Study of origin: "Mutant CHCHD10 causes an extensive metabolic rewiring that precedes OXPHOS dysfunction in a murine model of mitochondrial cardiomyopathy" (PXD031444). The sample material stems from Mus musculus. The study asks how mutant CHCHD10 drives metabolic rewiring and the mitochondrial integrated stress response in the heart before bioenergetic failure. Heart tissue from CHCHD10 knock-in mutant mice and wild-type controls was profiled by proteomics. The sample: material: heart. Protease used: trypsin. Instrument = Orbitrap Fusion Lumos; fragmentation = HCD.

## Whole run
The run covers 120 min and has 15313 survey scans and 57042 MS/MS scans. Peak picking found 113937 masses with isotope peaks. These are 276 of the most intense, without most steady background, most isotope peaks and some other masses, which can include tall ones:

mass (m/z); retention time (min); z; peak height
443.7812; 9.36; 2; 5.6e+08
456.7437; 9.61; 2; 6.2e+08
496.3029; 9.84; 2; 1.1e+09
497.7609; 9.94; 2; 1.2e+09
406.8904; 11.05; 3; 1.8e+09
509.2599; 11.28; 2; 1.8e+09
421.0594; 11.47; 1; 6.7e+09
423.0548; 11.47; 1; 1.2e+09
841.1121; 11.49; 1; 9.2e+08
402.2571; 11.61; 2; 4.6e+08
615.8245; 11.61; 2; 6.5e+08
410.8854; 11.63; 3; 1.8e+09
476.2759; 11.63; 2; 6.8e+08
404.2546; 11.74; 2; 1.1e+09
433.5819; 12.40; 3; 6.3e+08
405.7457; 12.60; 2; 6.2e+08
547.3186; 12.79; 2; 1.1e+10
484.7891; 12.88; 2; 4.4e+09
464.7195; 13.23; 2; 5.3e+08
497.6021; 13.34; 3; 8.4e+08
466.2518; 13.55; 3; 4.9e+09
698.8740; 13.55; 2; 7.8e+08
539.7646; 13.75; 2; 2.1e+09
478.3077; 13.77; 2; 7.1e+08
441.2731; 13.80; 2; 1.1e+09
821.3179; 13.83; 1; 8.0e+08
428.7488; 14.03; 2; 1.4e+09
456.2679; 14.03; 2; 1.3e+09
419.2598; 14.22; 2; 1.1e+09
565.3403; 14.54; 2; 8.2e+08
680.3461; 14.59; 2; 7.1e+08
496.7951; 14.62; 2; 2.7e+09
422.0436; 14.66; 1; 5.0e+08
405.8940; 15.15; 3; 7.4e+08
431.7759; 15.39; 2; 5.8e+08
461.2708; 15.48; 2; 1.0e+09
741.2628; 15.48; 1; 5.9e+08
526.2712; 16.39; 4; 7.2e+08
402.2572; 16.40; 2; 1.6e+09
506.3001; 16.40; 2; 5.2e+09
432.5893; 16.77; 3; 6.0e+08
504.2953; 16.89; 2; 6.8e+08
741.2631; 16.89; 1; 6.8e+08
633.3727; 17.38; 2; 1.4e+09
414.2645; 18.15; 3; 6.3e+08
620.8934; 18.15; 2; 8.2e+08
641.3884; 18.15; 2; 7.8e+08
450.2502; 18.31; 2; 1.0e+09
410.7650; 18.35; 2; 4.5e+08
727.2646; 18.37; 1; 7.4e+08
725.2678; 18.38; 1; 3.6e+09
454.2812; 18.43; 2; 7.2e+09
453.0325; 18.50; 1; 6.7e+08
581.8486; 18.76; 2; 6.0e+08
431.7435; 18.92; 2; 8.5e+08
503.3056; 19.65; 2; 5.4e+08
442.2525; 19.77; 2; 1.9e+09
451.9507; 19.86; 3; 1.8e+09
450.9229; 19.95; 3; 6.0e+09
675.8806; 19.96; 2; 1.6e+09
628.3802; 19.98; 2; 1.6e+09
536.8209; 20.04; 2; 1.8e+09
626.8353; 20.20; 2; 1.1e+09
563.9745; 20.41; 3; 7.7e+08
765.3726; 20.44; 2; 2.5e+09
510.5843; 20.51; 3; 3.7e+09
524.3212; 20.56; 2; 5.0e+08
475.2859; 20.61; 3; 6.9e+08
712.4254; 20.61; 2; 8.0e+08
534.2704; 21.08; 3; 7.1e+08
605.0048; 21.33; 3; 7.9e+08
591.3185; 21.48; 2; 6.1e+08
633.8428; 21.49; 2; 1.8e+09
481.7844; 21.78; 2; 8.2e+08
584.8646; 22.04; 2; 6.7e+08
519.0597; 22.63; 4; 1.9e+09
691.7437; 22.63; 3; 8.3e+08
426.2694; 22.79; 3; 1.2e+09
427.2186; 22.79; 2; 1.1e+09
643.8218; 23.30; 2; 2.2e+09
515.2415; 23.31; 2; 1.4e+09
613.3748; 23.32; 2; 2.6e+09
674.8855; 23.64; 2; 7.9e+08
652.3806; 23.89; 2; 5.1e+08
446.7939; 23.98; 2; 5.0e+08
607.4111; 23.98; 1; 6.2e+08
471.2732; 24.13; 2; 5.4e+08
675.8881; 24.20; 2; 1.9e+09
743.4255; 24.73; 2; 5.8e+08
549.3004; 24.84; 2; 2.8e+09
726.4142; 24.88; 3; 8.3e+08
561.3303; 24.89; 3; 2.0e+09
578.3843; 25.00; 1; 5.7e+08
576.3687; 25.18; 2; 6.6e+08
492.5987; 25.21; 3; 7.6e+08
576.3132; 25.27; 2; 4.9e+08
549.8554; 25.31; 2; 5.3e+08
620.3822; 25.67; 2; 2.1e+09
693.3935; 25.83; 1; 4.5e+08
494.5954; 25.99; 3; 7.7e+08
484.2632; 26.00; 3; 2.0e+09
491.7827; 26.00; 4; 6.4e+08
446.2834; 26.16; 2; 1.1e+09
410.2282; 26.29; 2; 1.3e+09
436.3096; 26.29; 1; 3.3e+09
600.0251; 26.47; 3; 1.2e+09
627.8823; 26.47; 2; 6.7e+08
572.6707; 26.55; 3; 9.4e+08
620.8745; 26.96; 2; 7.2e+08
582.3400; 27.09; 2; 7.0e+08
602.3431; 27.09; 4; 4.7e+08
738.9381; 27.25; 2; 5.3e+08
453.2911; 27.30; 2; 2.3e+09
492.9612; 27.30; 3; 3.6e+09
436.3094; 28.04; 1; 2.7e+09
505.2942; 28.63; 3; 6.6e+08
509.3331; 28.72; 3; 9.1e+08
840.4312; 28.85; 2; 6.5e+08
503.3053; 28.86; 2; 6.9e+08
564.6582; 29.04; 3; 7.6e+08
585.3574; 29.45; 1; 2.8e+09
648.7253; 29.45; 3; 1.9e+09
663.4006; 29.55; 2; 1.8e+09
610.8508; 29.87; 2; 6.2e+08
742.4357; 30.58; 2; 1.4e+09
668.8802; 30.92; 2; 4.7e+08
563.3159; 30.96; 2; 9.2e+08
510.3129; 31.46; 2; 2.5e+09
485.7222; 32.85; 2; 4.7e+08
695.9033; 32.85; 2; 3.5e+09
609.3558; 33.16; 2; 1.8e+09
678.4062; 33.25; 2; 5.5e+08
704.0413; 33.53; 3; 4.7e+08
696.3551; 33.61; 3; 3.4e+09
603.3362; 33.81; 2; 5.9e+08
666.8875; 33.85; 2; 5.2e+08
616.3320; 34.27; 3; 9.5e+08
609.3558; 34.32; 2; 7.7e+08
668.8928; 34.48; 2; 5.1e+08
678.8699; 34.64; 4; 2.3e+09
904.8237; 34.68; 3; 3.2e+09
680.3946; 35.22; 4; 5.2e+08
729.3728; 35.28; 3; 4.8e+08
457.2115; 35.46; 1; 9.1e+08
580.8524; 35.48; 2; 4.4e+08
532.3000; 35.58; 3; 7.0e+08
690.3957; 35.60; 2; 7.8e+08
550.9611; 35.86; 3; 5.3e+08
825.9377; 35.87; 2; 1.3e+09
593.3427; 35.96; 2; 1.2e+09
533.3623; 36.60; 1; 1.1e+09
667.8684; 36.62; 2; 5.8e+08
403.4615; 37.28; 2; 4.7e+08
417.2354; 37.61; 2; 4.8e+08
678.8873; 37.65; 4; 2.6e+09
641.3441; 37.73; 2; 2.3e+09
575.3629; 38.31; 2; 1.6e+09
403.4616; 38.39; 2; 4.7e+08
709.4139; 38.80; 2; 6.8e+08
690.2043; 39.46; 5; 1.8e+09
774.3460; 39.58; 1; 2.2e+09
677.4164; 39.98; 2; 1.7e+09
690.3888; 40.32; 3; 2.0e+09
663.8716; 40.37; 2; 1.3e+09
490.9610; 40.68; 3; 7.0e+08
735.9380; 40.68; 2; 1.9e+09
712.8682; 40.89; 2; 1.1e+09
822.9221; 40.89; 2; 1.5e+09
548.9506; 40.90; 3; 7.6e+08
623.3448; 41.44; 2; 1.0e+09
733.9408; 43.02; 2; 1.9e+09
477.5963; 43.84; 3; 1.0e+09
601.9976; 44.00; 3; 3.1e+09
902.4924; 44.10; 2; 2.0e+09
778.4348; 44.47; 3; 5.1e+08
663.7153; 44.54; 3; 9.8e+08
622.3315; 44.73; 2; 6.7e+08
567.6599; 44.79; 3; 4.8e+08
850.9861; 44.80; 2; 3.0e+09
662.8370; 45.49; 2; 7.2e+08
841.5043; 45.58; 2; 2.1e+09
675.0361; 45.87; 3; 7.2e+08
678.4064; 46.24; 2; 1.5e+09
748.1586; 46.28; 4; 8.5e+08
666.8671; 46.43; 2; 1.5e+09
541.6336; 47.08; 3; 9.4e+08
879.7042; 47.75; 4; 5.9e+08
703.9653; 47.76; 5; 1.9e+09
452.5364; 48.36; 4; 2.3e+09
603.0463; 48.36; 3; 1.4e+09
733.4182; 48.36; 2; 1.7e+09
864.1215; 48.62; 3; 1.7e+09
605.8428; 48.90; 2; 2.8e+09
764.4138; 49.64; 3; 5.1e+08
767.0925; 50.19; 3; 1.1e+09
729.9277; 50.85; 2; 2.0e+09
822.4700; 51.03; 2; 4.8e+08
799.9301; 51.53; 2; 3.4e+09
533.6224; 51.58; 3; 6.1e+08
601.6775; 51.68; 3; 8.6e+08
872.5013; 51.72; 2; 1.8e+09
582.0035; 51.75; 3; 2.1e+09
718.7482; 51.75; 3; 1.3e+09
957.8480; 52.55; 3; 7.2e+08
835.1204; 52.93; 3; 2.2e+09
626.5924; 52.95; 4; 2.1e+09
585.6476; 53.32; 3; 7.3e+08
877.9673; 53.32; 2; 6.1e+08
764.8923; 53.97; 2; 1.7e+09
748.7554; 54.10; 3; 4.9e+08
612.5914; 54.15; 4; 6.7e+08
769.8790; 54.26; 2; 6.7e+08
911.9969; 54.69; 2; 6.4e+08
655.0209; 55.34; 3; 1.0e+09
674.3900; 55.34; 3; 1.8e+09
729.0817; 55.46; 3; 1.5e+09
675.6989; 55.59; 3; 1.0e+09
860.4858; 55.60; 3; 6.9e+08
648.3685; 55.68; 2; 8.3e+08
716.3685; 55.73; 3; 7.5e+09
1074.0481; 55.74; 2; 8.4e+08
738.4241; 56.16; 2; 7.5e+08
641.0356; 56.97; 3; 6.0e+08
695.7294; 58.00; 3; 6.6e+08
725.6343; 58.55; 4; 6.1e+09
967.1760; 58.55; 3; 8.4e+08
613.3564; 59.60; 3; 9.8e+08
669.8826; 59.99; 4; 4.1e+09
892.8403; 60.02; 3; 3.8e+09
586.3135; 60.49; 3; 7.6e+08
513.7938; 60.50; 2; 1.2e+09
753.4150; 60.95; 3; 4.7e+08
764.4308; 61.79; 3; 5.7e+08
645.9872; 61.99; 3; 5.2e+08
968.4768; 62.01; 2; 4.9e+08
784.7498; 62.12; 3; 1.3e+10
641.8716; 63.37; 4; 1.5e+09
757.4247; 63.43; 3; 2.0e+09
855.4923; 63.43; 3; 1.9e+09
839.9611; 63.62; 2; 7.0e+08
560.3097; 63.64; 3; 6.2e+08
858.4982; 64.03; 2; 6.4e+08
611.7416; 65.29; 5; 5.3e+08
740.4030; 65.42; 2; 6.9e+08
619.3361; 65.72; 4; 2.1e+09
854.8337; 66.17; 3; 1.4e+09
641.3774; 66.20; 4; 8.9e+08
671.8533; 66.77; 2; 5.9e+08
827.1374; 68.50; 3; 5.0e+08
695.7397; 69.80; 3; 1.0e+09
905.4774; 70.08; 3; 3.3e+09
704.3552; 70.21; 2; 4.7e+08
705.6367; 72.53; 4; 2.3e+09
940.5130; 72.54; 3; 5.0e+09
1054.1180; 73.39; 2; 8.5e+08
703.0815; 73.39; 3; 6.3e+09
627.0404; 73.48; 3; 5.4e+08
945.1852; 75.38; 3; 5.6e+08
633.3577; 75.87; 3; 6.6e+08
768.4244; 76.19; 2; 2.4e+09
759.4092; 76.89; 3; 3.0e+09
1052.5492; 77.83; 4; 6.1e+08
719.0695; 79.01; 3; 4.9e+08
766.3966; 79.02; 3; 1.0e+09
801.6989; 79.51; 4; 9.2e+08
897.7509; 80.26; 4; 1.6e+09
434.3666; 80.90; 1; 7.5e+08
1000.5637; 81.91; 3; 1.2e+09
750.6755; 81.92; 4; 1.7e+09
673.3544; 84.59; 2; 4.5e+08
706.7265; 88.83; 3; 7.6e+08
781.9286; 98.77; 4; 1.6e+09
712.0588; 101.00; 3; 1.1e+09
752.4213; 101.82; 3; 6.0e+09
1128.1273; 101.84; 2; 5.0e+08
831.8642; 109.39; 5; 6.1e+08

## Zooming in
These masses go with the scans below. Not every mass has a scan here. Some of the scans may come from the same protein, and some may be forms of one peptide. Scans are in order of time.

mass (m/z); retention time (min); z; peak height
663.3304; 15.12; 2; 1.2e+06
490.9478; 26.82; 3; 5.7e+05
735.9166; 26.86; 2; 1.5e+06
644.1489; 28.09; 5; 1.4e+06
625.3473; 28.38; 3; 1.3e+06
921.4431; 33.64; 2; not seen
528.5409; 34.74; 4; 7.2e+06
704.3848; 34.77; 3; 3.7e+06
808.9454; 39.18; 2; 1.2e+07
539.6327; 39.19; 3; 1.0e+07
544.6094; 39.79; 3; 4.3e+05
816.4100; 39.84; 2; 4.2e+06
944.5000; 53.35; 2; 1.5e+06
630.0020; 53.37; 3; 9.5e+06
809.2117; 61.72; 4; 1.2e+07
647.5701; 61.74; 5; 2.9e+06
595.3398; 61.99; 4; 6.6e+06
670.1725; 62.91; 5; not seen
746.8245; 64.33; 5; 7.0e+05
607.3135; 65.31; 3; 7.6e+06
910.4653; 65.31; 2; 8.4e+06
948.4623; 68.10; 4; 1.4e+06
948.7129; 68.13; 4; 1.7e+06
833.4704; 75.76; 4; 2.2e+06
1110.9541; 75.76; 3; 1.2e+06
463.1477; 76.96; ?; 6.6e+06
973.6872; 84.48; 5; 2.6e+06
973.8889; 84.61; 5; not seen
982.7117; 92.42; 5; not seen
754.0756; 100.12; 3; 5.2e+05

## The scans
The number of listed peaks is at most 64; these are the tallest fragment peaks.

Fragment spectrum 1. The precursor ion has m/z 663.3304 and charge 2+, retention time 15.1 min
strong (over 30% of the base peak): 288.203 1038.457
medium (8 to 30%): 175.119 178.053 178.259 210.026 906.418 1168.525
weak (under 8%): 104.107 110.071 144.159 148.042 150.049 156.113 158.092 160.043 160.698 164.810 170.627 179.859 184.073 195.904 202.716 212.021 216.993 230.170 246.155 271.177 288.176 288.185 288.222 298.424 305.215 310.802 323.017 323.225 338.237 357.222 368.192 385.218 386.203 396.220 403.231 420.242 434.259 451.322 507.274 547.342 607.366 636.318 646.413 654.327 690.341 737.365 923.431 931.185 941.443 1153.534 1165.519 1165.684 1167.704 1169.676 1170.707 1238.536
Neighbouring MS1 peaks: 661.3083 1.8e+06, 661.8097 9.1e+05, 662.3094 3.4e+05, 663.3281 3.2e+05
Best hit: (tmtpro)-DSETGEN(deam)IR (99%)
Explained peaks: 175.119 (y1 +R); 288.203 (y2 +I); 403.231 (y3 +N(deam)); 690.341 (y6 +TGE); 906.418 (y8 +SE); 420.242 (b1 +(tmtpro)-D); 507.274 (b2 +S); 636.318 (b3 +E); 737.365 (b4 +T); 923.431 (b6 +GE); 1038.457 (b7 +N(deam)); 158.092 (y1-NH3); 271.177 (y2-NH3); 385.218 (y3-H2O); 386.203 (y3-NH3); 654.327 (p-H2O++); 305.215 (tag ion)

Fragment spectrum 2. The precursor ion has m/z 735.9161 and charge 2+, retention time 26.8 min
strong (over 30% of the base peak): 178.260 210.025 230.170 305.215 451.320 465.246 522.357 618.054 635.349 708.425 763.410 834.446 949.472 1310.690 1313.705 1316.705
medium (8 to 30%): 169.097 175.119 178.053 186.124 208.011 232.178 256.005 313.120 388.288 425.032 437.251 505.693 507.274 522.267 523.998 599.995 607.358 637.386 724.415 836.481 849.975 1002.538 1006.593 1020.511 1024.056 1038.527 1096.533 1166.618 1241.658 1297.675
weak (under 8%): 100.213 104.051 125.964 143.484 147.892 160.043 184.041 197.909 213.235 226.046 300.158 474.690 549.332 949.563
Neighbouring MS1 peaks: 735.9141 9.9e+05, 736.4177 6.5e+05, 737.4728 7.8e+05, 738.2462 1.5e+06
Best hit: (tmtpro)-C(cam)GIQADAK(tmtpro) (99%)
Explained peaks: 451.320 (y1 +K(tmtpro)); 522.357 (y2 +A); 637.386 (y3 +D); 708.425 (y4 +A); 836.481 (y5 +Q); 949.563 (y6 +I); 1006.593 (y7 +G); 465.246 (b1 +(tmtpro)-C(cam)); 522.267 (b2 +G); 635.349 (b3 +I); 763.410 (b4 +Q); 834.446 (b5 +A); 949.472 (b6 +D); 1020.511 (b7 +A); 437.251 (a1); 607.358 (a3); 305.215 (tag ion)

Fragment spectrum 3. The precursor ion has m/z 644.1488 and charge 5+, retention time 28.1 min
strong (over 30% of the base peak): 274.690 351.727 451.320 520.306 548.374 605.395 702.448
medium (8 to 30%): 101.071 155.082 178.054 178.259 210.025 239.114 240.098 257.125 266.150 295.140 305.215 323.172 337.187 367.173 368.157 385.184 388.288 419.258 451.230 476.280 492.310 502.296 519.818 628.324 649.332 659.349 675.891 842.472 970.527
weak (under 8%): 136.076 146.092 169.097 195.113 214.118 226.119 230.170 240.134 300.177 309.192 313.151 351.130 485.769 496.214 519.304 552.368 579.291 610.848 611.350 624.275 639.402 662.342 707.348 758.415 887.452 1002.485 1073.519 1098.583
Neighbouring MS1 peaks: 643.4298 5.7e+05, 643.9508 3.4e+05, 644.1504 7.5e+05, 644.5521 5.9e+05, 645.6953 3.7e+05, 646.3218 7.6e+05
Best hit: (tmtpro)-GGTPPQQQQQQQQQPGASPPAAPGPK(tmtpro) (90%)
Explained peaks: 451.320 (y1 +K(tmtpro)); 548.374 (y2 +P); 274.690 (y2++); 605.395 (y3 +G); 702.448 (y4 +P); 351.727 (y4++); 519.818 (y8++); 675.891 (y12++); 419.258 (b2 +(tmtpro)-GG); 520.306 (b3 +T); 842.472 (b6 +PPQ); 970.527 (b7 +Q); 1098.583 (b8 +Q); 502.296 (b3-H2O); 492.310 (a3); 155.082 (PG internal); 169.097 (PA internal); 195.113 (PP internal); 226.119 (PQ internal); 240.134 (PAA internal); 257.125 (QQ internal); 266.150 (PPA internal); 313.151 (PGAS internal); 323.172 (PPQ internal); 337.187 (PPAA internal); 385.184 (QQQ internal); 451.230 (PPQQ internal); 579.291 (PPQQQ internal); 707.348 (PPQQQQ internal); 101.071 (imm(Q)); 305.215 (tag ion)

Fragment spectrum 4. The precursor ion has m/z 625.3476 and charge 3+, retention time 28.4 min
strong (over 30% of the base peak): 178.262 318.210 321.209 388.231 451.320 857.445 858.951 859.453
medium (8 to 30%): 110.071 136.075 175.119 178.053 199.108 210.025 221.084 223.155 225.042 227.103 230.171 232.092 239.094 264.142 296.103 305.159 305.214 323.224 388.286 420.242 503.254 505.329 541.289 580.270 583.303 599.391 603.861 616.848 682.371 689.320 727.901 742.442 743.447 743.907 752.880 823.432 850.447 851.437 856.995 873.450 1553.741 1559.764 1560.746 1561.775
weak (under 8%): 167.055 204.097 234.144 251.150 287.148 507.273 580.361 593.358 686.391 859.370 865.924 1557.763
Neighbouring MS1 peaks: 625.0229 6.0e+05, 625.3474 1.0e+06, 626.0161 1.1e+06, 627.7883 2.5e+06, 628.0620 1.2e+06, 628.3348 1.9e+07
Best hit: (tmtpro)-DYVAK(tmtpro)GEDVNR (99%)
Explained peaks: 175.119 (y1 +R); 388.231 (y3 +VN); 503.254 (y4 +D); 689.320 (y6 +GE); 727.901 (y10++); 420.242 (b1 +(tmtpro)-D); 583.303 (b2 +Y); 682.371 (b3 +V); 593.358 (b5++ +AK(tmtpro)); 686.391 (b7++ +GE); 743.907 (b8++ +D); 850.447 (b10++ +VN); 136.075 (imm(Y)); 305.214 (tag ion)

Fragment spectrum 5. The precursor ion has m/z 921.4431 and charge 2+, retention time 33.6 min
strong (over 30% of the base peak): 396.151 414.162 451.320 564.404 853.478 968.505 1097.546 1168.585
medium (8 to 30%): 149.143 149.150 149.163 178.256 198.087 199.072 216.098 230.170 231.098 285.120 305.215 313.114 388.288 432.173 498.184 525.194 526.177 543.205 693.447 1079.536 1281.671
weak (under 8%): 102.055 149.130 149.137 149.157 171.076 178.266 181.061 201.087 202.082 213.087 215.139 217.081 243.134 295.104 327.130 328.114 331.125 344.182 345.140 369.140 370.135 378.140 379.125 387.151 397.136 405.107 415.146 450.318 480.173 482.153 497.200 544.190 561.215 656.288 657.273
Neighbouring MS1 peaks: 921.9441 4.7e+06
Best hit: ESNTELAEDC(cam)EIK(tmtpro) (99%)
Explained peaks: 451.320 (y1 +K(tmtpro)); 564.404 (y2 +I); 693.447 (y3 +E); 853.478 (y4 +C(cam)); 968.505 (y5 +D); 1097.546 (y6 +E); 1168.585 (y7 +A); 1281.671 (y8 +L); 217.081 (b2 +ES); 331.125 (b3 +N); 432.173 (b4 +T); 561.215 (b5 +E); 1079.536 (y6-H2O); 199.072 (b2-H2O); 313.114 (b3-H2O); 414.162 (b4-H2O); 415.146 (b4-NH3); 543.205 (b5-H2O); 544.190 (b5-NH3); 656.288 (b6-H2O); 657.273 (b6-NH3); 102.055 (a1); 198.087 (NT-H2O internal); 201.087 (AE internal); 202.082 (SN internal); 213.087 (TE-H2O internal); 215.139 (EL-CO internal); 216.098 (NT internal); 231.098 (TE internal); 243.134 (EL internal); 327.130 (NTE-H2O internal); 344.182 (TEL internal); 345.140 (NTE internal); 405.107 (EDC(cam) internal); 305.215 (tag ion)

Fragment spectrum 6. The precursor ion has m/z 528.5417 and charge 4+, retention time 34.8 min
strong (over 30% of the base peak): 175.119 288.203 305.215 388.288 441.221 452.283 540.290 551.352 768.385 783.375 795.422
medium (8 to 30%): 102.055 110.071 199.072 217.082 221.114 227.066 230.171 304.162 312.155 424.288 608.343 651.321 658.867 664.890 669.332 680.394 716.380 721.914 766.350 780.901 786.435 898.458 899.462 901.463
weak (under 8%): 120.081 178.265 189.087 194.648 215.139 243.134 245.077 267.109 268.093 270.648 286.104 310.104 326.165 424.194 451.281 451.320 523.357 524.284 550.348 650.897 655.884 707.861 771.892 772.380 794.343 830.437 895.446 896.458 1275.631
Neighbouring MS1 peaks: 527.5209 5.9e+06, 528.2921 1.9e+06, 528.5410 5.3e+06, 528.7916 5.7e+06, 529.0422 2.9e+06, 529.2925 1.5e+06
Best hit: (tmtpro)-FVEDTK(tmtpro)NEVHER (99%)
Explained peaks: 175.119 (y1 +R); 304.162 (y2 +E); 441.221 (y3 +H); 221.114 (y3++); 540.290 (y4 +V); 270.648 (y4++); 669.332 (y5 +E); 783.375 (y6 +N); 608.343 (y7++ +K(tmtpro)); 658.867 (y8++ +T); 716.380 (y9++ +D); 780.901 (y10++ +E); 830.437 (y11++ +V); 452.283 (b1 +(tmtpro)-F); 551.352 (b2 +V); 680.394 (b3 +E); 795.422 (b4 +D); 664.890 (b6++ +TK(tmtpro)); 721.914 (b7++ +N); 786.435 (b8++ +E); 424.194 (y3-NH3); 651.321 (y5-H2O); 326.165 (y5-H2O++); 766.350 (y6-NH3); 707.861 (y9-NH3++); 771.892 (y10-H2O++); 655.884 (b6-H2O++); 424.288 (a1); 523.357 (a2); 524.284 (p-NH3++++); 189.087 (DT-CO internal); 199.072 (DT-H2O internal); 217.082 (DT internal); 227.066 (ED-H2O internal); 245.077 (ED internal); 267.109 (HE internal); 102.055 (imm(E)); 110.071 (imm(H)); 120.081 (imm(F)); 305.215 (tag ion)

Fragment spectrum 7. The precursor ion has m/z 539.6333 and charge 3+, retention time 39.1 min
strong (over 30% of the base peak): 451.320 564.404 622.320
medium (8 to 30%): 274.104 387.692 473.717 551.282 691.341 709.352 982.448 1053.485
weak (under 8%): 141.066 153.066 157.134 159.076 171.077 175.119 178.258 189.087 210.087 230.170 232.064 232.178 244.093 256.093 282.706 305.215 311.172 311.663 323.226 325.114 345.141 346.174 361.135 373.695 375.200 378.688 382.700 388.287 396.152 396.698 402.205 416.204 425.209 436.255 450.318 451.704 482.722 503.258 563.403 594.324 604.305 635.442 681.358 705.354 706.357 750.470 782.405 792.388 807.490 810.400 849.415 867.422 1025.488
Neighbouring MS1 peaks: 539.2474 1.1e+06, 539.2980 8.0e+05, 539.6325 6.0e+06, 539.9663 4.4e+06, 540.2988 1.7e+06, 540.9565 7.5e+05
Best hit: (tmtpro)-MDASTGDAIK(tmtpro) (99%)
Explained peaks: 451.320 (y1 +K(tmtpro)); 564.404 (y2 +I); 282.706 (y2++); 635.442 (y3 +A); 750.470 (y4 +D); 807.490 (y5 +G); 436.255 (b1 +(tmtpro)-M); 551.282 (b2 +D); 622.320 (b3 +A); 709.352 (b4 +S); 810.400 (b5 +T); 867.422 (b6 +G); 982.448 (b7 +D); 1053.485 (b8 +A); 604.305 (b3-H2O); 691.341 (b4-H2O); 792.388 (b5-H2O); 849.415 (b6-H2O); 594.324 (a3); 681.358 (a4); 782.405 (a5); 1025.488 (a8); 141.066 (AS-H2O internal); 159.076 (AS internal); 171.077 (ST-H2O internal); 189.087 (ST internal); 244.093 (GDA internal); 256.093 (DAS-H2O internal); 274.104 (DAS internal); 345.141 (TGDA internal); 361.135 (STGD internal); 305.215 (tag ion)

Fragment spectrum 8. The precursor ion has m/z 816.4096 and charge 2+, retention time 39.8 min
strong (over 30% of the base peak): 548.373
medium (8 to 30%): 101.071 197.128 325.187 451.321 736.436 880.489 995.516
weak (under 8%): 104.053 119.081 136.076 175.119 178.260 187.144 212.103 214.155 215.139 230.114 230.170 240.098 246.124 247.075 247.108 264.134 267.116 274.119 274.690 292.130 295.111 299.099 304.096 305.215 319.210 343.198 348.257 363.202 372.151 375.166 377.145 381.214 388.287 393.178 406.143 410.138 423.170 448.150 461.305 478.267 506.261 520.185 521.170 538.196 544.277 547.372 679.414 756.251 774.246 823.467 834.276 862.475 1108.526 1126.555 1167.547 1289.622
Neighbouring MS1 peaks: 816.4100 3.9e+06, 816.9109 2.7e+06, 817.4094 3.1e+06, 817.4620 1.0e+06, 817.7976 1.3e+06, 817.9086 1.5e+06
Best hit: LTQYMDGSGMPK(tmtpro) (99%)
Explained peaks: 451.321 (y1 +K(tmtpro)); 548.373 (y2 +P); 679.414 (y3 +M); 736.436 (y4 +G); 823.467 (y5 +S); 880.489 (y6 +G); 995.516 (y7 +D); 1126.555 (y8 +M); 1289.622 (y9 +Y); 215.139 (b2 +LT); 343.198 (b3 +Q); 506.261 (b4 +Y); 862.475 (y6-H2O); 197.128 (b2-H2O); 325.187 (b3-H2O); 187.144 (a2); 478.267 (a4); 212.103 (TQ-H2O internal); 230.114 (TQ internal); 247.075 (MD internal); 264.134 (QY-CO internal); 267.116 (YM-CO internal); 292.130 (QY internal); 295.111 (YM internal); 304.096 (MDG internal); 375.166 (TQY-H2O internal); 393.178 (TQY internal); 410.138 (YMD internal); 423.170 (QYM internal); 538.196 (QYMD internal); 101.071 (imm(Q)); 104.053 (imm(M)); 136.076 (imm(Y)); 305.215 (tag ion)

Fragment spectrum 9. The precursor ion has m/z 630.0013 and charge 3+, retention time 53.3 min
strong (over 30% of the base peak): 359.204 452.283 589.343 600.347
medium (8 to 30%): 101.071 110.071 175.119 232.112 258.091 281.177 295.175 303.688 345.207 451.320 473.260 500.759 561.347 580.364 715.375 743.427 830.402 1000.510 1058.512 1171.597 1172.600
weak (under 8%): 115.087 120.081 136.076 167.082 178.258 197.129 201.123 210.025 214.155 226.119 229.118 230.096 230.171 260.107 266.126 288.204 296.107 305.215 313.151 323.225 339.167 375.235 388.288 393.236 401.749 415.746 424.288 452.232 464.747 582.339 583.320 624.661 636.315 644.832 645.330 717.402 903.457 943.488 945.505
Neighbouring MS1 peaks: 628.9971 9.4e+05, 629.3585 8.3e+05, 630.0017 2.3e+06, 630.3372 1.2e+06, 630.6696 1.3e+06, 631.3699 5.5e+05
Best hit: (tmtpro)-FHQLDIDDPQSIR (99%)
Explained peaks: 175.119 (y1 +R); 288.204 (y2 +I); 375.235 (y3 +S); 600.347 (y5 +PQ); 715.375 (y6 +D); 830.402 (y7 +D); 943.488 (y8 +I); 1058.512 (y9 +D); 1171.597 (y10 +L); 452.283 (b1 +(tmtpro)-F); 589.343 (b2 +H); 295.175 (b2++); 717.402 (b3 +Q); 359.204 (b3++); 415.746 (b4++ +L); 945.505 (b5 +D); 473.260 (b5++); 644.832 (b8++ +IDD); 582.339 (y5-H2O); 583.320 (y5-NH3); 464.747 (b5-NH3++); 636.315 (b8-NH3++); 424.288 (a1); 561.347 (a2); 201.123 (SI internal); 226.119 (PQ internal); 229.118 (LD internal); 266.126 (HQ internal); 313.151 (PQS internal); 101.071 (imm(Q)); 110.071 (imm(H)); 120.081 (imm(F)); 305.215 (tag ion); 645.330 (b8++ M+1); 1172.600 (y10 M+1)

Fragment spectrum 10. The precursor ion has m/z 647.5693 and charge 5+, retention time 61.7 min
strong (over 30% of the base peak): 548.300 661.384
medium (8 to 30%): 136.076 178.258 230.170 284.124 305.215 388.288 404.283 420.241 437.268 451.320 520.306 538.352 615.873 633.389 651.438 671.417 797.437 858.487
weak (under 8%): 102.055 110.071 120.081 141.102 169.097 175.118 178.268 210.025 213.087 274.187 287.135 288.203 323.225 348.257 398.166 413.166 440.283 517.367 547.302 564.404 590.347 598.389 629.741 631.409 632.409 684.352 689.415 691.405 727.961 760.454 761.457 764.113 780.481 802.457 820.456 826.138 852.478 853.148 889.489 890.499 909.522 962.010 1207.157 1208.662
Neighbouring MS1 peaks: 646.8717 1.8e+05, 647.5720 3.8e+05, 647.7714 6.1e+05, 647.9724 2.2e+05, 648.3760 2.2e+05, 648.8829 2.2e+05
Best hit: (tmtpro)-DQLPADEC(cam)NK(tmtpro)LK(tmtpro)EEISK(tmtpro) (99%)
Explained peaks: 451.320 (y1 +K(tmtpro)); 538.352 (y2 +S); 651.438 (y3 +I); 780.481 (y4 +E); 909.522 (y5 +E); 671.417 (y6++ +K(tmtpro)); 727.961 (y7++ +L); 629.741 (y8+++ +K(tmtpro)); 764.113 (y11+++ +EC(cam)N); 802.457 (y12+++ +D); 826.138 (y13+++ +A); 858.487 (y14+++ +P); 420.241 (b1 +(tmtpro)-D); 548.300 (b2 +Q); 661.384 (b3 +L); 520.306 (a2); 633.389 (a3); 141.102 (PA-CO internal); 169.097 (PA internal); 284.124 (PAD internal); 413.166 (PADE internal); 102.055 (imm(E)); 305.215 (tag ion)

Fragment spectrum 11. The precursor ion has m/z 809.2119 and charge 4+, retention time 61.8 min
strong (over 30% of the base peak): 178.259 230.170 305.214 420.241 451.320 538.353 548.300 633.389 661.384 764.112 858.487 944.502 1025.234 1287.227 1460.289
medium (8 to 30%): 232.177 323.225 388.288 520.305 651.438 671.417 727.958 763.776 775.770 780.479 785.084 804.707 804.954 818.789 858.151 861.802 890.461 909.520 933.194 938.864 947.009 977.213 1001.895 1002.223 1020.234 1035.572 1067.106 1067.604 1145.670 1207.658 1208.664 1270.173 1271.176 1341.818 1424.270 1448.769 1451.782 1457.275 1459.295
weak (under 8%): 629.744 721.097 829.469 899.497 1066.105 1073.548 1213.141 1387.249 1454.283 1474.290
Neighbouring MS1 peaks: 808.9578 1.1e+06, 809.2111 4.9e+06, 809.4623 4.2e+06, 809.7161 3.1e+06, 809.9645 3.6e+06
Same neutral mass as scan 10, at another charge and at about the same time. Shared peaks include that scan's y3, y4, y5, y6++, y7++, y8+++, y11+++ and y14+++.
Best hit: (tmtpro)-DQLPADEC(cam)NK(tmtpro)LK(tmtpro)EEISK(tmtpro) (99%)
Explained peaks: 451.320 (y1 +K(tmtpro)); 538.353 (y2 +S); 651.438 (y3 +I); 780.479 (y4 +E); 909.520 (y5 +E); 1341.818 (y6 +K(tmtpro)); 671.417 (y6++); 727.958 (y7++ +L); 629.744 (y8+++ +K(tmtpro)); 721.097 (y10+++ +C(cam)N); 1145.670 (y11++ +E); 764.112 (y11+++); 1287.227 (y14++ +PAD); 858.487 (y14+++); 938.864 (y16+++ +QL); 420.241 (b1 +(tmtpro)-D); 548.300 (b2 +Q); 661.384 (b3 +L); 829.469 (b5 +PA); 944.502 (b6 +D); 1073.548 (b7 +E); 890.461 (b10++ +C(cam)NK(tmtpro)); 947.009 (b11++ +L); 775.770 (b12+++ +K(tmtpro)); 818.789 (b13+++ +E); 861.802 (b14+++ +E); 899.497 (b15+++ +I); 520.305 (a2); 633.389 (a3); 804.707 (p-H2O++++); 804.954 (p-NH3++++); 305.214 (tag ion)

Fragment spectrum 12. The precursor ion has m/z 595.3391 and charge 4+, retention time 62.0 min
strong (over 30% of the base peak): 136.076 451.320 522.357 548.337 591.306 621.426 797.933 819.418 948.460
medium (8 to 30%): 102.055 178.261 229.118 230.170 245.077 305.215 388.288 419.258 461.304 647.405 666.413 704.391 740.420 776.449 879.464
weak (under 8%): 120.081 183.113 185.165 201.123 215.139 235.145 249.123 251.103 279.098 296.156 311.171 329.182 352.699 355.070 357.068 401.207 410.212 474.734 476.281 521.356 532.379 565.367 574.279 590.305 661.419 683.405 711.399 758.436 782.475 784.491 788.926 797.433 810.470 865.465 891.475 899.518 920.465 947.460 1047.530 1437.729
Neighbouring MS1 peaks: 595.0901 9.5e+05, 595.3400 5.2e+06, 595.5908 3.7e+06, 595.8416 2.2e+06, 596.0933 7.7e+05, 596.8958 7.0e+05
Best hit: (tmtpro)-NGDLDEVK(tmtpro)DYVAK(tmtpro) (99%)
Explained peaks: 451.320 (y1 +K(tmtpro)); 522.357 (y2 +A); 621.426 (y3 +V); 784.491 (y4 +Y); 899.518 (y5 +D); 666.413 (y6++ +K(tmtpro)); 419.258 (b1 +(tmtpro)-N); 476.281 (b2 +G); 591.306 (b3 +D); 704.391 (b4 +L); 819.418 (b5 +D); 948.460 (b6 +E); 1047.530 (b7 +V); 740.420 (b8++ +K(tmtpro)); 797.933 (b9++ +D); 879.464 (b10++ +Y); 574.279 (b3-NH3); 788.926 (b9-H2O++); 920.465 (a6); 201.123 (DL-CO internal); 229.118 (DL internal); 245.077 (DE internal); 251.103 (DY-CO internal); 279.098 (DY internal); 532.379 (VK(tmtpro) internal); 548.337 (K(tmtpro)D internal); 647.405 (VK(tmtpro)D internal); 661.419 (EVK(tmtpro) internal); 711.399 (K(tmtpro)DY internal); 776.449 (DEVK(tmtpro) internal); 810.470 (VK(tmtpro)DY internal); 102.055 (imm(E)); 136.076 (imm(Y)); 305.215 (tag ion)

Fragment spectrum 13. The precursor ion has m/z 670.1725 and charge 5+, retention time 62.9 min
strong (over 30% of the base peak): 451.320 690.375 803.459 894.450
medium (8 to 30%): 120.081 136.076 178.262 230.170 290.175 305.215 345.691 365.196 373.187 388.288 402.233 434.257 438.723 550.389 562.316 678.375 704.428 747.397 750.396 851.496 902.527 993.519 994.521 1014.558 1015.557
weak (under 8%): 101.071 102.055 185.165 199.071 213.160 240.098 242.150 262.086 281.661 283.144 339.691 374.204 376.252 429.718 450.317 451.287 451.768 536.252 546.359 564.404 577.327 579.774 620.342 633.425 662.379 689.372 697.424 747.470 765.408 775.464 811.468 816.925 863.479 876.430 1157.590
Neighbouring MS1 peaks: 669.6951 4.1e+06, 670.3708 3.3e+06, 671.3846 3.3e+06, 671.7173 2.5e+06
Best hit: (tmtpro)-EQQIVIQSSGGLSK(tmtpro)DDIENM(ox)VK(tmtpro) (90%)
Explained peaks: 451.320 (y1 +K(tmtpro)); 550.389 (y2 +V); 697.424 (y3 +M(ox)); 811.468 (y4 +N); 1015.557 (y13++); 434.257 (b1 +(tmtpro)-E); 562.316 (b2 +Q); 690.375 (b3 +Q); 803.459 (b4 +I); 902.527 (b5 +V); 633.425 (y3-CH4SO); 747.470 (y4-CH4SO); 662.379 (a3); 775.464 (a4); 750.396 (SK(tmtpro)DD internal); 101.071 (imm(Q)); 102.055 (imm(E)); 305.215 (tag ion)

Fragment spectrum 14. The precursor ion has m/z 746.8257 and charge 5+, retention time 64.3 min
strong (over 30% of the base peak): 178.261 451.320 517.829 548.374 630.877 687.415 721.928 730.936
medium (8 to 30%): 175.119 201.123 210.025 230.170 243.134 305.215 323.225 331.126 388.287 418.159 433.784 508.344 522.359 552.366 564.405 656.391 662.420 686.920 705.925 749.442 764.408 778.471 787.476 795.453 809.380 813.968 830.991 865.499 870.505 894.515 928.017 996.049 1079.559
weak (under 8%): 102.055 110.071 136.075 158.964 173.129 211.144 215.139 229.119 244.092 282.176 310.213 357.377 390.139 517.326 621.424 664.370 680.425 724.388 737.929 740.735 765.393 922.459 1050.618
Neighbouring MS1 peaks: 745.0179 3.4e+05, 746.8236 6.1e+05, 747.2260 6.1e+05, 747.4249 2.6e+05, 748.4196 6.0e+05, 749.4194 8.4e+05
Best hit: (tmtpro)-EK(tmtpro)PAPELSLSSQDLESVSK(tmtpro)EDPK(tmtpro) (99%)
Explained peaks: 451.320 (y1 +K(tmtpro)); 548.374 (y2 +P); 656.391 (y6++); 705.925 (y7++ +V); 749.442 (y8++ +S); 813.968 (y9++ +E); 870.505 (y10++ +L); 928.017 (y11++ +D); 433.784 (b2++ +(tmtpro)-EK(tmtpro)); 517.829 (b4++ +PA); 630.877 (b6++ +PE); 687.415 (b7++ +L); 730.936 (b8++ +S); 787.476 (b9++ +L); 830.991 (b10++ +S); 996.049 (b13++ +SQD); 721.928 (b8-H2O++); 778.471 (b9-H2O++); 865.499 (b11-H2O++); 173.129 (LS-CO internal); 201.123 (LS internal); 215.139 (EL-CO internal); 229.119 (DL internal); 243.134 (EL internal); 244.092 (QD internal); 331.126 (SQD internal); 418.159 (SSQD internal); 764.408 (SK(tmtpro)ED internal); 102.055 (imm(E)); 305.215 (tag ion)

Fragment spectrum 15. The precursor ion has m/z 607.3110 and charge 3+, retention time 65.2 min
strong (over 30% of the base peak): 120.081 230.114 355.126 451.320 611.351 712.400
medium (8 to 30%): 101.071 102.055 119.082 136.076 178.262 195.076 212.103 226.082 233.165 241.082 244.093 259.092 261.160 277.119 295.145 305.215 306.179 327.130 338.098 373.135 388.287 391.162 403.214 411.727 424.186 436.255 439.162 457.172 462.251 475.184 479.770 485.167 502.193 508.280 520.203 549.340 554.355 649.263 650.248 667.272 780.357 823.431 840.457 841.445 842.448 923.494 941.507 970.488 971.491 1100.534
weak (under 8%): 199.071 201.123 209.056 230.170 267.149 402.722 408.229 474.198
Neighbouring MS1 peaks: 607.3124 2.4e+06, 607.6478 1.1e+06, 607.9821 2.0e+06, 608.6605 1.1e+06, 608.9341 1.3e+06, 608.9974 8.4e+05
Best hit: ENEFFIVTQTC(cam)K(tmtpro) (99%)
Explained peaks: 451.320 (y1 +K(tmtpro)); 611.351 (y2 +C(cam)); 306.179 (y2++); 712.400 (y3 +T); 840.457 (y4 +Q); 941.507 (y5 +T); 244.093 (b2 +EN); 373.135 (b3 +E); 520.203 (b4 +F); 667.272 (b5 +F); 780.357 (b6 +I); 823.431 (y4-NH3); 411.727 (y4-H2O++); 923.494 (y5-H2O); 462.251 (y5-H2O++); 226.082 (b2-H2O); 355.126 (b3-H2O); 502.193 (b4-H2O); 649.263 (b5-H2O); 650.248 (b5-NH3); 102.055 (a1); 201.123 (VT internal); 212.103 (TQ-H2O internal); 230.114 (TQ internal); 233.165 (FI-CO internal); 261.160 (FI internal); 267.149 (FF-CO internal); 277.119 (EF internal); 295.145 (FF internal); 391.162 (NEF internal); 408.229 (FFI internal); 424.186 (EFF internal); 101.071 (imm(Q)); 120.081 (imm(F)); 305.215 (tag ion)

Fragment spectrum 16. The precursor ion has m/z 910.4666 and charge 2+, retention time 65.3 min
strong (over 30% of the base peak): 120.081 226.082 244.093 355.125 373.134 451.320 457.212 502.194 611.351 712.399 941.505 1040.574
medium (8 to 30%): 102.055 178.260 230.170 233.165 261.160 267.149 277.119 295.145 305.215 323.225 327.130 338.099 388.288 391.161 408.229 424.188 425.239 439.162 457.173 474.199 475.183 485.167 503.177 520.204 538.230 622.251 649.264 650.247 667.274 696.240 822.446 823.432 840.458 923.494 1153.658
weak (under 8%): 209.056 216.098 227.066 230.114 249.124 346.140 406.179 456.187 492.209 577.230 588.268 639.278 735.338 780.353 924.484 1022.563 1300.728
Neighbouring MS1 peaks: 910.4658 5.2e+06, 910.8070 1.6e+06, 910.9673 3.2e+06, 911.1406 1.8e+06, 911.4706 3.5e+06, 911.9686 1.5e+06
The same neutral mass as scan 15, in a different charge state and at about the same time. The peaks in common include that scan's b4, b5, b6, y1, y2, y3, y4 and y5.
Best hit: ENEFFIVTQTC(cam)K(tmtpro) (99%)
Explained peaks: 451.320 (y1 +K(tmtpro)); 611.351 (y2 +C(cam)); 712.399 (y3 +T); 840.458 (y4 +Q); 941.505 (y5 +T); 1040.574 (y6 +V); 1153.658 (y7 +I); 1300.728 (y8 +F); 244.093 (b2 +EN); 373.134 (b3 +E); 520.204 (b4 +F); 667.274 (b5 +F); 780.353 (b6 +I); 822.446 (y4-H2O); 823.432 (y4-NH3); 923.494 (y5-H2O); 924.484 (y5-NH3); 1022.563 (y6-H2O); 226.082 (b2-H2O); 227.066 (b2-NH3); 355.125 (b3-H2O); 502.194 (b4-H2O); 503.177 (b4-NH3); 649.264 (b5-H2O); 650.247 (b5-NH3); 102.055 (a1); 216.098 (a2); 492.209 (a4); 639.278 (a5); 230.114 (TQ internal); 233.165 (FI-CO internal); 249.124 (EF-CO internal); 261.160 (FI internal); 267.149 (FF-CO internal); 277.119 (EF internal); 295.145 (FF internal); 391.161 (NEF internal); 406.179 (EFF-H2O internal); 408.229 (FFI internal); 424.188 (EFF internal); 538.230 (NEFF internal); 120.081 (imm(F)); 305.215 (tag ion)

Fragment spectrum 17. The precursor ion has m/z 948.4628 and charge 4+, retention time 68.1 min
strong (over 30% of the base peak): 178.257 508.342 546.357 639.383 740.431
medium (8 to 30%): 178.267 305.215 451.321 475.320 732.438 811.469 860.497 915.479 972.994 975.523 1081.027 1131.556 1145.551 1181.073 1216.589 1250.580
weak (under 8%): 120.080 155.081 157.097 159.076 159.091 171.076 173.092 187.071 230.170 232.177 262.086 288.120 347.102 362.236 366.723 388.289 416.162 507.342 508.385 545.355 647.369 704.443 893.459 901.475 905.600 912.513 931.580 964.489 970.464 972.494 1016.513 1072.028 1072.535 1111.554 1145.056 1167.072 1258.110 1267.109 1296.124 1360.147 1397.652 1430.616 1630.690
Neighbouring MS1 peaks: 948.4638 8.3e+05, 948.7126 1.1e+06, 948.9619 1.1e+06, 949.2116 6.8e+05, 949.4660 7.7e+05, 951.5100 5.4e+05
Best hit: (tmtpro)-GLAWQDC(cam)DFK(tmtpro)DSEEAATGEC(cam)TATMGK(tmtpro) (99%)
Explained peaks: 451.321 (y1 +K(tmtpro)); 508.342 (y2 +G); 639.383 (y3 +M); 740.431 (y4 +T); 811.469 (y5 +A); 912.513 (y6 +T); 362.236 (b1 +(tmtpro)-G); 475.320 (b2 +L); 546.357 (b3 +A); 732.438 (b4 +W); 860.497 (b5 +Q); 975.523 (b6 +D); 1250.580 (b8 +C(cam)D); 1397.652 (b9 +F); 915.479 (b10++ +K(tmtpro)); 972.994 (b11++ +D); 1016.513 (b12++ +S); 1081.027 (b13++ +E); 1145.551 (b14++ +E); 1181.073 (b15++ +A); 1216.589 (b16++ +A); 1267.109 (b17++ +T); 1360.147 (b19++ +GE); 964.489 (b11-NH3++); 1072.028 (b13-H2O++); 1258.110 (b17-H2O++); 704.443 (a4); 155.081 (AT-H2O internal); 159.076 (TG internal); 173.092 (AT internal); 187.071 (GE internal); 262.086 (C(cam)T internal); 288.120 (TGE internal); 347.102 (GEC(cam) internal); 120.080 (imm(F)); 159.091 (imm(W)); 305.215 (tag ion); 1072.535 (b13-H2O++ M+1)

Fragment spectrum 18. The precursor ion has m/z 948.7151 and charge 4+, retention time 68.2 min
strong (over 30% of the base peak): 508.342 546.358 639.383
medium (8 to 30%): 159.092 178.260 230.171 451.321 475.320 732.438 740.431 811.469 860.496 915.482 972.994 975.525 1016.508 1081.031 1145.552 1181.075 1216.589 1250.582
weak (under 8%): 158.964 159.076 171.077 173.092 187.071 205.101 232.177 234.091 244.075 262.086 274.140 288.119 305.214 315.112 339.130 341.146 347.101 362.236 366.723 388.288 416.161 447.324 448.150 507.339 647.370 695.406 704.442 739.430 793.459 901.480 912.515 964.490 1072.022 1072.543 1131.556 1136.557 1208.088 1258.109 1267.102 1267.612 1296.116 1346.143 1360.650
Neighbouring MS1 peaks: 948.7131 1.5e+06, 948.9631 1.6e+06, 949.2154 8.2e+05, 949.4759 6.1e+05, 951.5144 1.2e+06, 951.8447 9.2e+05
Best hit: (tmtpro)-GLAWQDC(cam)DFK(tmtpro)DSEEAATGEC(cam)TATMGK(tmtpro) with an M+1 precursor (99%)
Explained peaks: 451.321 (y1 +K(tmtpro)); 508.342 (y2 +G); 639.383 (y3 +M); 740.431 (y4 +T); 811.469 (y5 +A); 912.515 (y6 +T); 1072.543 (y7 +C(cam)); 362.236 (b1 +(tmtpro)-G); 475.320 (b2 +L); 546.358 (b3 +A); 732.438 (b4 +W); 860.496 (b5 +Q); 975.525 (b6 +D); 1250.582 (b8 +C(cam)D); 915.482 (b10++ +FK(tmtpro)); 972.994 (b11++ +D); 1016.508 (b12++ +S); 1081.031 (b13++ +E); 1145.552 (b14++ +E); 1181.075 (b15++ +A); 1216.589 (b16++ +A); 1267.102 (b17++ +T); 793.459 (y5-H2O); 1072.022 (b13-H2O++); 1136.557 (b14-H2O++); 1258.109 (b17-H2O++); 447.324 (a2); 704.442 (a4); 159.076 (TG internal); 173.092 (AT internal); 187.071 (GE internal); 234.091 (C(cam)T-CO internal); 244.075 (C(cam)T-H2O internal); 262.086 (C(cam)T internal); 274.140 (TAT internal); 288.119 (TGE internal); 347.101 (GEC(cam) internal); 448.150 (TGEC(cam) internal); 695.406 (DFK(tmtpro) internal); 159.092 (imm(W)); 305.214 (tag ion); 1267.612 (b17++ M+1)

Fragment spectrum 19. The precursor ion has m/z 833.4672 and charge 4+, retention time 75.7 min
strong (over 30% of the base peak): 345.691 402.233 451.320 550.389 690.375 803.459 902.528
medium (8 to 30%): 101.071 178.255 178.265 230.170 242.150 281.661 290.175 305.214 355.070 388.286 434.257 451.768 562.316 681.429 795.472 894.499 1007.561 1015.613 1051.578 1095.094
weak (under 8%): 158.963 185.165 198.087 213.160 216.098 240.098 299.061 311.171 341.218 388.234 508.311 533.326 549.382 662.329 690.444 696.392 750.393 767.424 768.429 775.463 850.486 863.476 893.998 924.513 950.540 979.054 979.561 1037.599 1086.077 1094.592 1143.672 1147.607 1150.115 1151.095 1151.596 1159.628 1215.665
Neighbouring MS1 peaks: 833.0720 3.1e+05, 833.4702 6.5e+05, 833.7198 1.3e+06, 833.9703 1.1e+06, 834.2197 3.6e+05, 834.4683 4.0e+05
Against scan 13, this peptide measures about 15.99 Da lighter. Recurring here: that scan's b1, b2, b3, b4, b5, y1 and y2. Moved by the same mass, divided by the ion's charge: that scan's y3 to 681.429, y4 to 795.472, y13++ to 1007.561.
Best hit: (tmtpro)-EQQIVIQSSGGLSK(tmtpro)DDIENMVK(tmtpro) (99%)
Explained peaks: 451.320 (y1 +K(tmtpro)); 550.389 (y2 +V); 681.429 (y3 +M); 341.218 (y3++); 795.472 (y4 +N); 924.513 (y5 +E); 1037.599 (y6 +I); 850.486 (y9++ +K(tmtpro)DD); 893.998 (y10++ +S); 950.540 (y11++ +L); 979.054 (y12++ +G); 1007.561 (y13++ +G); 1094.592 (y15++ +SS); 434.257 (b1 +(tmtpro)-E); 562.316 (b2 +Q); 690.375 (b3 +Q); 803.459 (b4 +I); 902.528 (b5 +V); 1015.613 (b6 +I); 1143.672 (b7 +Q); 1086.077 (y15-NH3++); 1150.115 (y16-NH3++); 775.463 (a4); 185.165 (IV-CO internal); 198.087 (QS-H2O internal); 213.160 (IV internal); 216.098 (QS internal); 242.150 (QI internal); 690.444 (GLSK(tmtpro) internal); 750.393 (SK(tmtpro)DD internal); 101.071 (imm(Q)); 305.214 (tag ion); 894.499 (y10++ M+1); 979.561 (y12++ M+1); 1095.094 (y15++ M+1)

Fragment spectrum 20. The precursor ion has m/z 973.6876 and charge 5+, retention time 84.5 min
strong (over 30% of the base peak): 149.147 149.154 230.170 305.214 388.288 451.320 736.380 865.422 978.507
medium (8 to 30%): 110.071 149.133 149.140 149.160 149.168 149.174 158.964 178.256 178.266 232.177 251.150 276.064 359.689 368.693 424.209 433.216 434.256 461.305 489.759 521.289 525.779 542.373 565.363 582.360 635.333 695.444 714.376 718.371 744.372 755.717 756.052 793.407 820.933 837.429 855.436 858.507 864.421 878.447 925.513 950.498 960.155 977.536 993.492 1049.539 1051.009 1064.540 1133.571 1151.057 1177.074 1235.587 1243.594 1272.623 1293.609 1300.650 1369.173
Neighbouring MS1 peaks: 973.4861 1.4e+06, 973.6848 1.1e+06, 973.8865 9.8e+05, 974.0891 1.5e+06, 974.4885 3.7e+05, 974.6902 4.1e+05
Best hit: (tmtpro)-ESNTELAEDC(cam)EIK(tmtpro)HLGQSLDC(cam)NANVYMRPWENK(tmtpro) with an M+1 precursor (98%)
Explained peaks: 451.320 (y1 +K(tmtpro)); 565.363 (y2 +N); 977.536 (y5 +PWE); 714.376 (y8++ +YMR); 820.933 (y10++ +NV); 993.492 (y13++ +C(cam)NA); 1051.009 (y14++ +D); 1151.057 (y16++ +SL); 1243.594 (y18++ +GQ); 434.256 (b1 +(tmtpro)-E); 521.289 (b2 +S); 635.333 (b3 +N); 736.380 (b4 +T); 865.422 (b5 +E); 978.507 (b6 +L); 1049.539 (b7 +A); 1293.609 (b9 +ED); 1064.540 (b13++); 755.717 (b14+++ +H); 793.407 (b15+++ +L); 960.155 (b20+++); 718.371 (b4-H2O); 837.429 (a5); 251.150 (HL internal); 276.064 (DC(cam) internal); 110.071 (imm(H)); 305.214 (tag ion); 756.052 (b14+++ M+1)

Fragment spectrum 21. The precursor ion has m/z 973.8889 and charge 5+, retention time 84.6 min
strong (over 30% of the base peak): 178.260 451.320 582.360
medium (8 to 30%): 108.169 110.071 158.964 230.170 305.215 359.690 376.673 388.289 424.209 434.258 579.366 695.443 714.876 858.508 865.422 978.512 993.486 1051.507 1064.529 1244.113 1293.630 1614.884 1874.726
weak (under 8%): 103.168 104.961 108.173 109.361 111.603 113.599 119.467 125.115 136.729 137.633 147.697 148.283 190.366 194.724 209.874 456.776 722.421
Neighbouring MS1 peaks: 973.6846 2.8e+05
Best hit: (tmtpro)-ESNTELAEDC(cam)EIK(tmtpro)HLGQSLDC(cam)NANVYMRPWENK(tmtpro) with an M+2 precursor (85%)
Explained peaks: 451.320 (y1 +K(tmtpro)); 993.486 (y13++); 434.258 (b1 +(tmtpro)-E); 865.422 (b5); 978.512 (b6 +L); 1064.529 (b13++); 1051.507 (b22+++); 110.071 (imm(H)); 305.215 (tag ion)

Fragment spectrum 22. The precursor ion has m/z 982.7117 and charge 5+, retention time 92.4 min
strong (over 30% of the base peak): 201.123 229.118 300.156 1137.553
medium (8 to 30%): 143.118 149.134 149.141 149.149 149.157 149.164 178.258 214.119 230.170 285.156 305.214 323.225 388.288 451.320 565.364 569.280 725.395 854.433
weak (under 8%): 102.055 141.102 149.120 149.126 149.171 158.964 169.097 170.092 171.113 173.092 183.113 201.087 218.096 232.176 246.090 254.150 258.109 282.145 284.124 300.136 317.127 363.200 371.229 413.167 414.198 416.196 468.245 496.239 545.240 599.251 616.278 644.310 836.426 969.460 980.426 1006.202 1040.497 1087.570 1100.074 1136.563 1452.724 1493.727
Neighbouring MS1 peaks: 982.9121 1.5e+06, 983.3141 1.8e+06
Best hit: (tmtpro)-VEAVNMAEGIIHDTETK(tmtpro)MEEFK(tmtpro)DQLPADEC(cam)NK(tmtpro) with an M+1 precursor (80%); else (tmtpro)-VEAVN(deam)MAEGIIHDTETK(tmtpro)MEEFK(tmtpro)DQLPADEC(cam)NK(tmtpro) (10%)
The extra dalton could be deamidation or an isotope peak.
Explained peaks for the leading candidate: 451.320 (y1 +K(tmtpro)); 565.364 (y2 +N); 725.395 (y3 +C(cam)); 363.200 (y3++); 854.433 (y4 +E); 969.460 (y5 +D); 1040.497 (y6 +A); 1137.553 (y7 +P); 569.280 (y7++); 1493.727 (y10 +DQL); 836.426 (y4-H2O); 258.109 (AEG internal); 282.145 (EAV-H2O internal); 284.124 (PAD internal); 285.156 (AVN internal); 300.156 (EAV internal); 317.127 (NMA internal); 413.167 (PADE internal); 414.198 (EAVN internal); 416.196 (AVNM internal); 102.055 (imm(E)); 305.214 (tag ion)

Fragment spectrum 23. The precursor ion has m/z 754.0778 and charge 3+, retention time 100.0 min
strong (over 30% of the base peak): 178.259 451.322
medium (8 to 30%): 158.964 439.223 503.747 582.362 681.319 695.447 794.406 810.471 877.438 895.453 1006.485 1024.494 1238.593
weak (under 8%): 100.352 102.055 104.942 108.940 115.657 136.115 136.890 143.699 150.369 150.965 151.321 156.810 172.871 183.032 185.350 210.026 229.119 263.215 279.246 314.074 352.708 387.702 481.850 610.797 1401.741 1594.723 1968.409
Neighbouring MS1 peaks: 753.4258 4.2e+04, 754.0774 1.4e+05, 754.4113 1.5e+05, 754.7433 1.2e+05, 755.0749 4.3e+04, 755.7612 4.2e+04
Best hit: (tmtpro)-C(cam)DTLTEVDLVDLMK(tmtpro) (99%)
Explained peaks: 451.322 (y1 +K(tmtpro)); 582.362 (y2 +M); 695.447 (y3 +L); 810.471 (y4 +D); 681.319 (b3 +(tmtpro)-C(cam)DT); 794.406 (b4 +L); 895.453 (b5 +T); 1024.494 (b6 +E); 1238.593 (b8 +VD); 877.438 (b5-H2O); 1006.485 (b6-H2O); 229.119 (EV internal); 102.055 (imm(E))

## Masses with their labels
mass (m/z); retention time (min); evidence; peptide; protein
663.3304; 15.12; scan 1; (tmtpro)-DSETGEN(deam)IR; Hspa9
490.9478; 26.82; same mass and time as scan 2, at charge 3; (tmtpro)-C(cam)GIQADAK(tmtpro); Fermt2
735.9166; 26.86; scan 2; (tmtpro)-C(cam)GIQADAK(tmtpro); Fermt2
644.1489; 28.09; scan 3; (tmtpro)-GGTPPQQQQQQQQQPGASPPAAPGPK(tmtpro); Gls
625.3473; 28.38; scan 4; (tmtpro)-DYVAK(tmtpro)GEDVNR; Mtpn
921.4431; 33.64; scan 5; ESNTELAEDC(cam)EIK(tmtpro); Kng1
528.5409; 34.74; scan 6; (tmtpro)-FVEDTK(tmtpro)NEVHER; Cbr3
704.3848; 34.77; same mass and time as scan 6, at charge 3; (tmtpro)-FVEDTK(tmtpro)NEVHER; Cbr3
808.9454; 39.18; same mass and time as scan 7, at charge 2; (tmtpro)-MDASTGDAIK(tmtpro); Fermt2
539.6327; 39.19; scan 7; (tmtpro)-MDASTGDAIK(tmtpro); Fermt2
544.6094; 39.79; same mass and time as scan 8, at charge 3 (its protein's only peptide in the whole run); LTQYMDGSGMPK(tmtpro); Camk2d (rests on one peptide)
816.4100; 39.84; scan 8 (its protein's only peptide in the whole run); LTQYMDGSGMPK(tmtpro); Camk2d (rests on one peptide)
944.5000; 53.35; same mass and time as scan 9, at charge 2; (tmtpro)-FHQLDIDDPQSIR; Cbr3
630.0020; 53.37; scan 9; (tmtpro)-FHQLDIDDPQSIR; Cbr3
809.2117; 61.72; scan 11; (tmtpro)-DQLPADEC(cam)NK(tmtpro)LK(tmtpro)EEISK(tmtpro); Hspa9
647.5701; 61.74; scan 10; (tmtpro)-DQLPADEC(cam)NK(tmtpro)LK(tmtpro)EEISK(tmtpro); Hspa9
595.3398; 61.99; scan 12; (tmtpro)-NGDLDEVK(tmtpro)DYVAK(tmtpro); Mtpn
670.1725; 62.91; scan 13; (tmtpro)-EQQIVIQSSGGLSK(tmtpro)DDIENM(ox)VK(tmtpro); Hspa9
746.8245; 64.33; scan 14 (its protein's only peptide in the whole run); (tmtpro)-EK(tmtpro)PAPELSLSSQDLESVSK(tmtpro)EDPK(tmtpro); Dffa (rests on one peptide)
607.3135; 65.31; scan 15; ENEFFIVTQTC(cam)K(tmtpro); Kng1
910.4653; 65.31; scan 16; ENEFFIVTQTC(cam)K(tmtpro); Kng1
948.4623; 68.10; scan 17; (tmtpro)-GLAWQDC(cam)DFK(tmtpro)DSEEAATGEC(cam)TATMGK(tmtpro); a variant or close relative of Kng1
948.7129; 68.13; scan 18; (tmtpro)-GLAWQDC(cam)DFK(tmtpro)DSEEAATGEC(cam)TATMGK(tmtpro) with an M+1 precursor; a variant or close relative of Kng1
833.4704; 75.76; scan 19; (tmtpro)-EQQIVIQSSGGLSK(tmtpro)DDIENMVK(tmtpro); Hspa9
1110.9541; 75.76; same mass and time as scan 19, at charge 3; (tmtpro)-EQQIVIQSSGGLSK(tmtpro)DDIENMVK(tmtpro); Hspa9
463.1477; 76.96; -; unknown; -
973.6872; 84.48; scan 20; (tmtpro)-ESNTELAEDC(cam)EIK(tmtpro)HLGQSLDC(cam)NANVYMRPWENK(tmtpro) with an M+1 precursor; Kng1
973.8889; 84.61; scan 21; (tmtpro)-ESNTELAEDC(cam)EIK(tmtpro)HLGQSLDC(cam)NANVYMRPWENK(tmtpro) with an M+2 precursor; Kng1
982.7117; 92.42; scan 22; (tmtpro)-VEAVNMAEGIIHDTETK(tmtpro)MEEFK(tmtpro)DQLPADEC(cam)NK(tmtpro) with an M+1 precursor (uncertain); Hspa9
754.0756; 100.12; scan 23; (tmtpro)-C(cam)DTLTEVDLVDLMK(tmtpro); Cbr3

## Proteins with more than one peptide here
- Scans 1, 10, 11, 13, 19 and 22: 4 peptides of Stress-70 protein, mitochondrial (Hspa9, P38647). These scans cover residues 542-563, 579-617 and 626-634 of its 679 residues.
- Scans 2 and 7: 2 peptides of Fermitin family homolog 2 (Fermt2, Q8CIB5). These scans cover residues 82-89 and 596-605 of its 680 residues.
- Scans 4 and 12: 2 peptides of Myotrophin (Mtpn, P62774). These scans cover residues 12-30 of its 118 residues.
- Scans 5, 15, 16, 17, 18, 20 and 21: 4 peptides of Kininogen-1 (Kng1, O08677) or of its close relatives.
- Scans 6, 9 and 23: 3 peptides of Carbonyl reductase [NADPH] 3 (Cbr3, Q8K354). These scans cover residues 59-71, 160-173 and 175-186 of its 277 residues.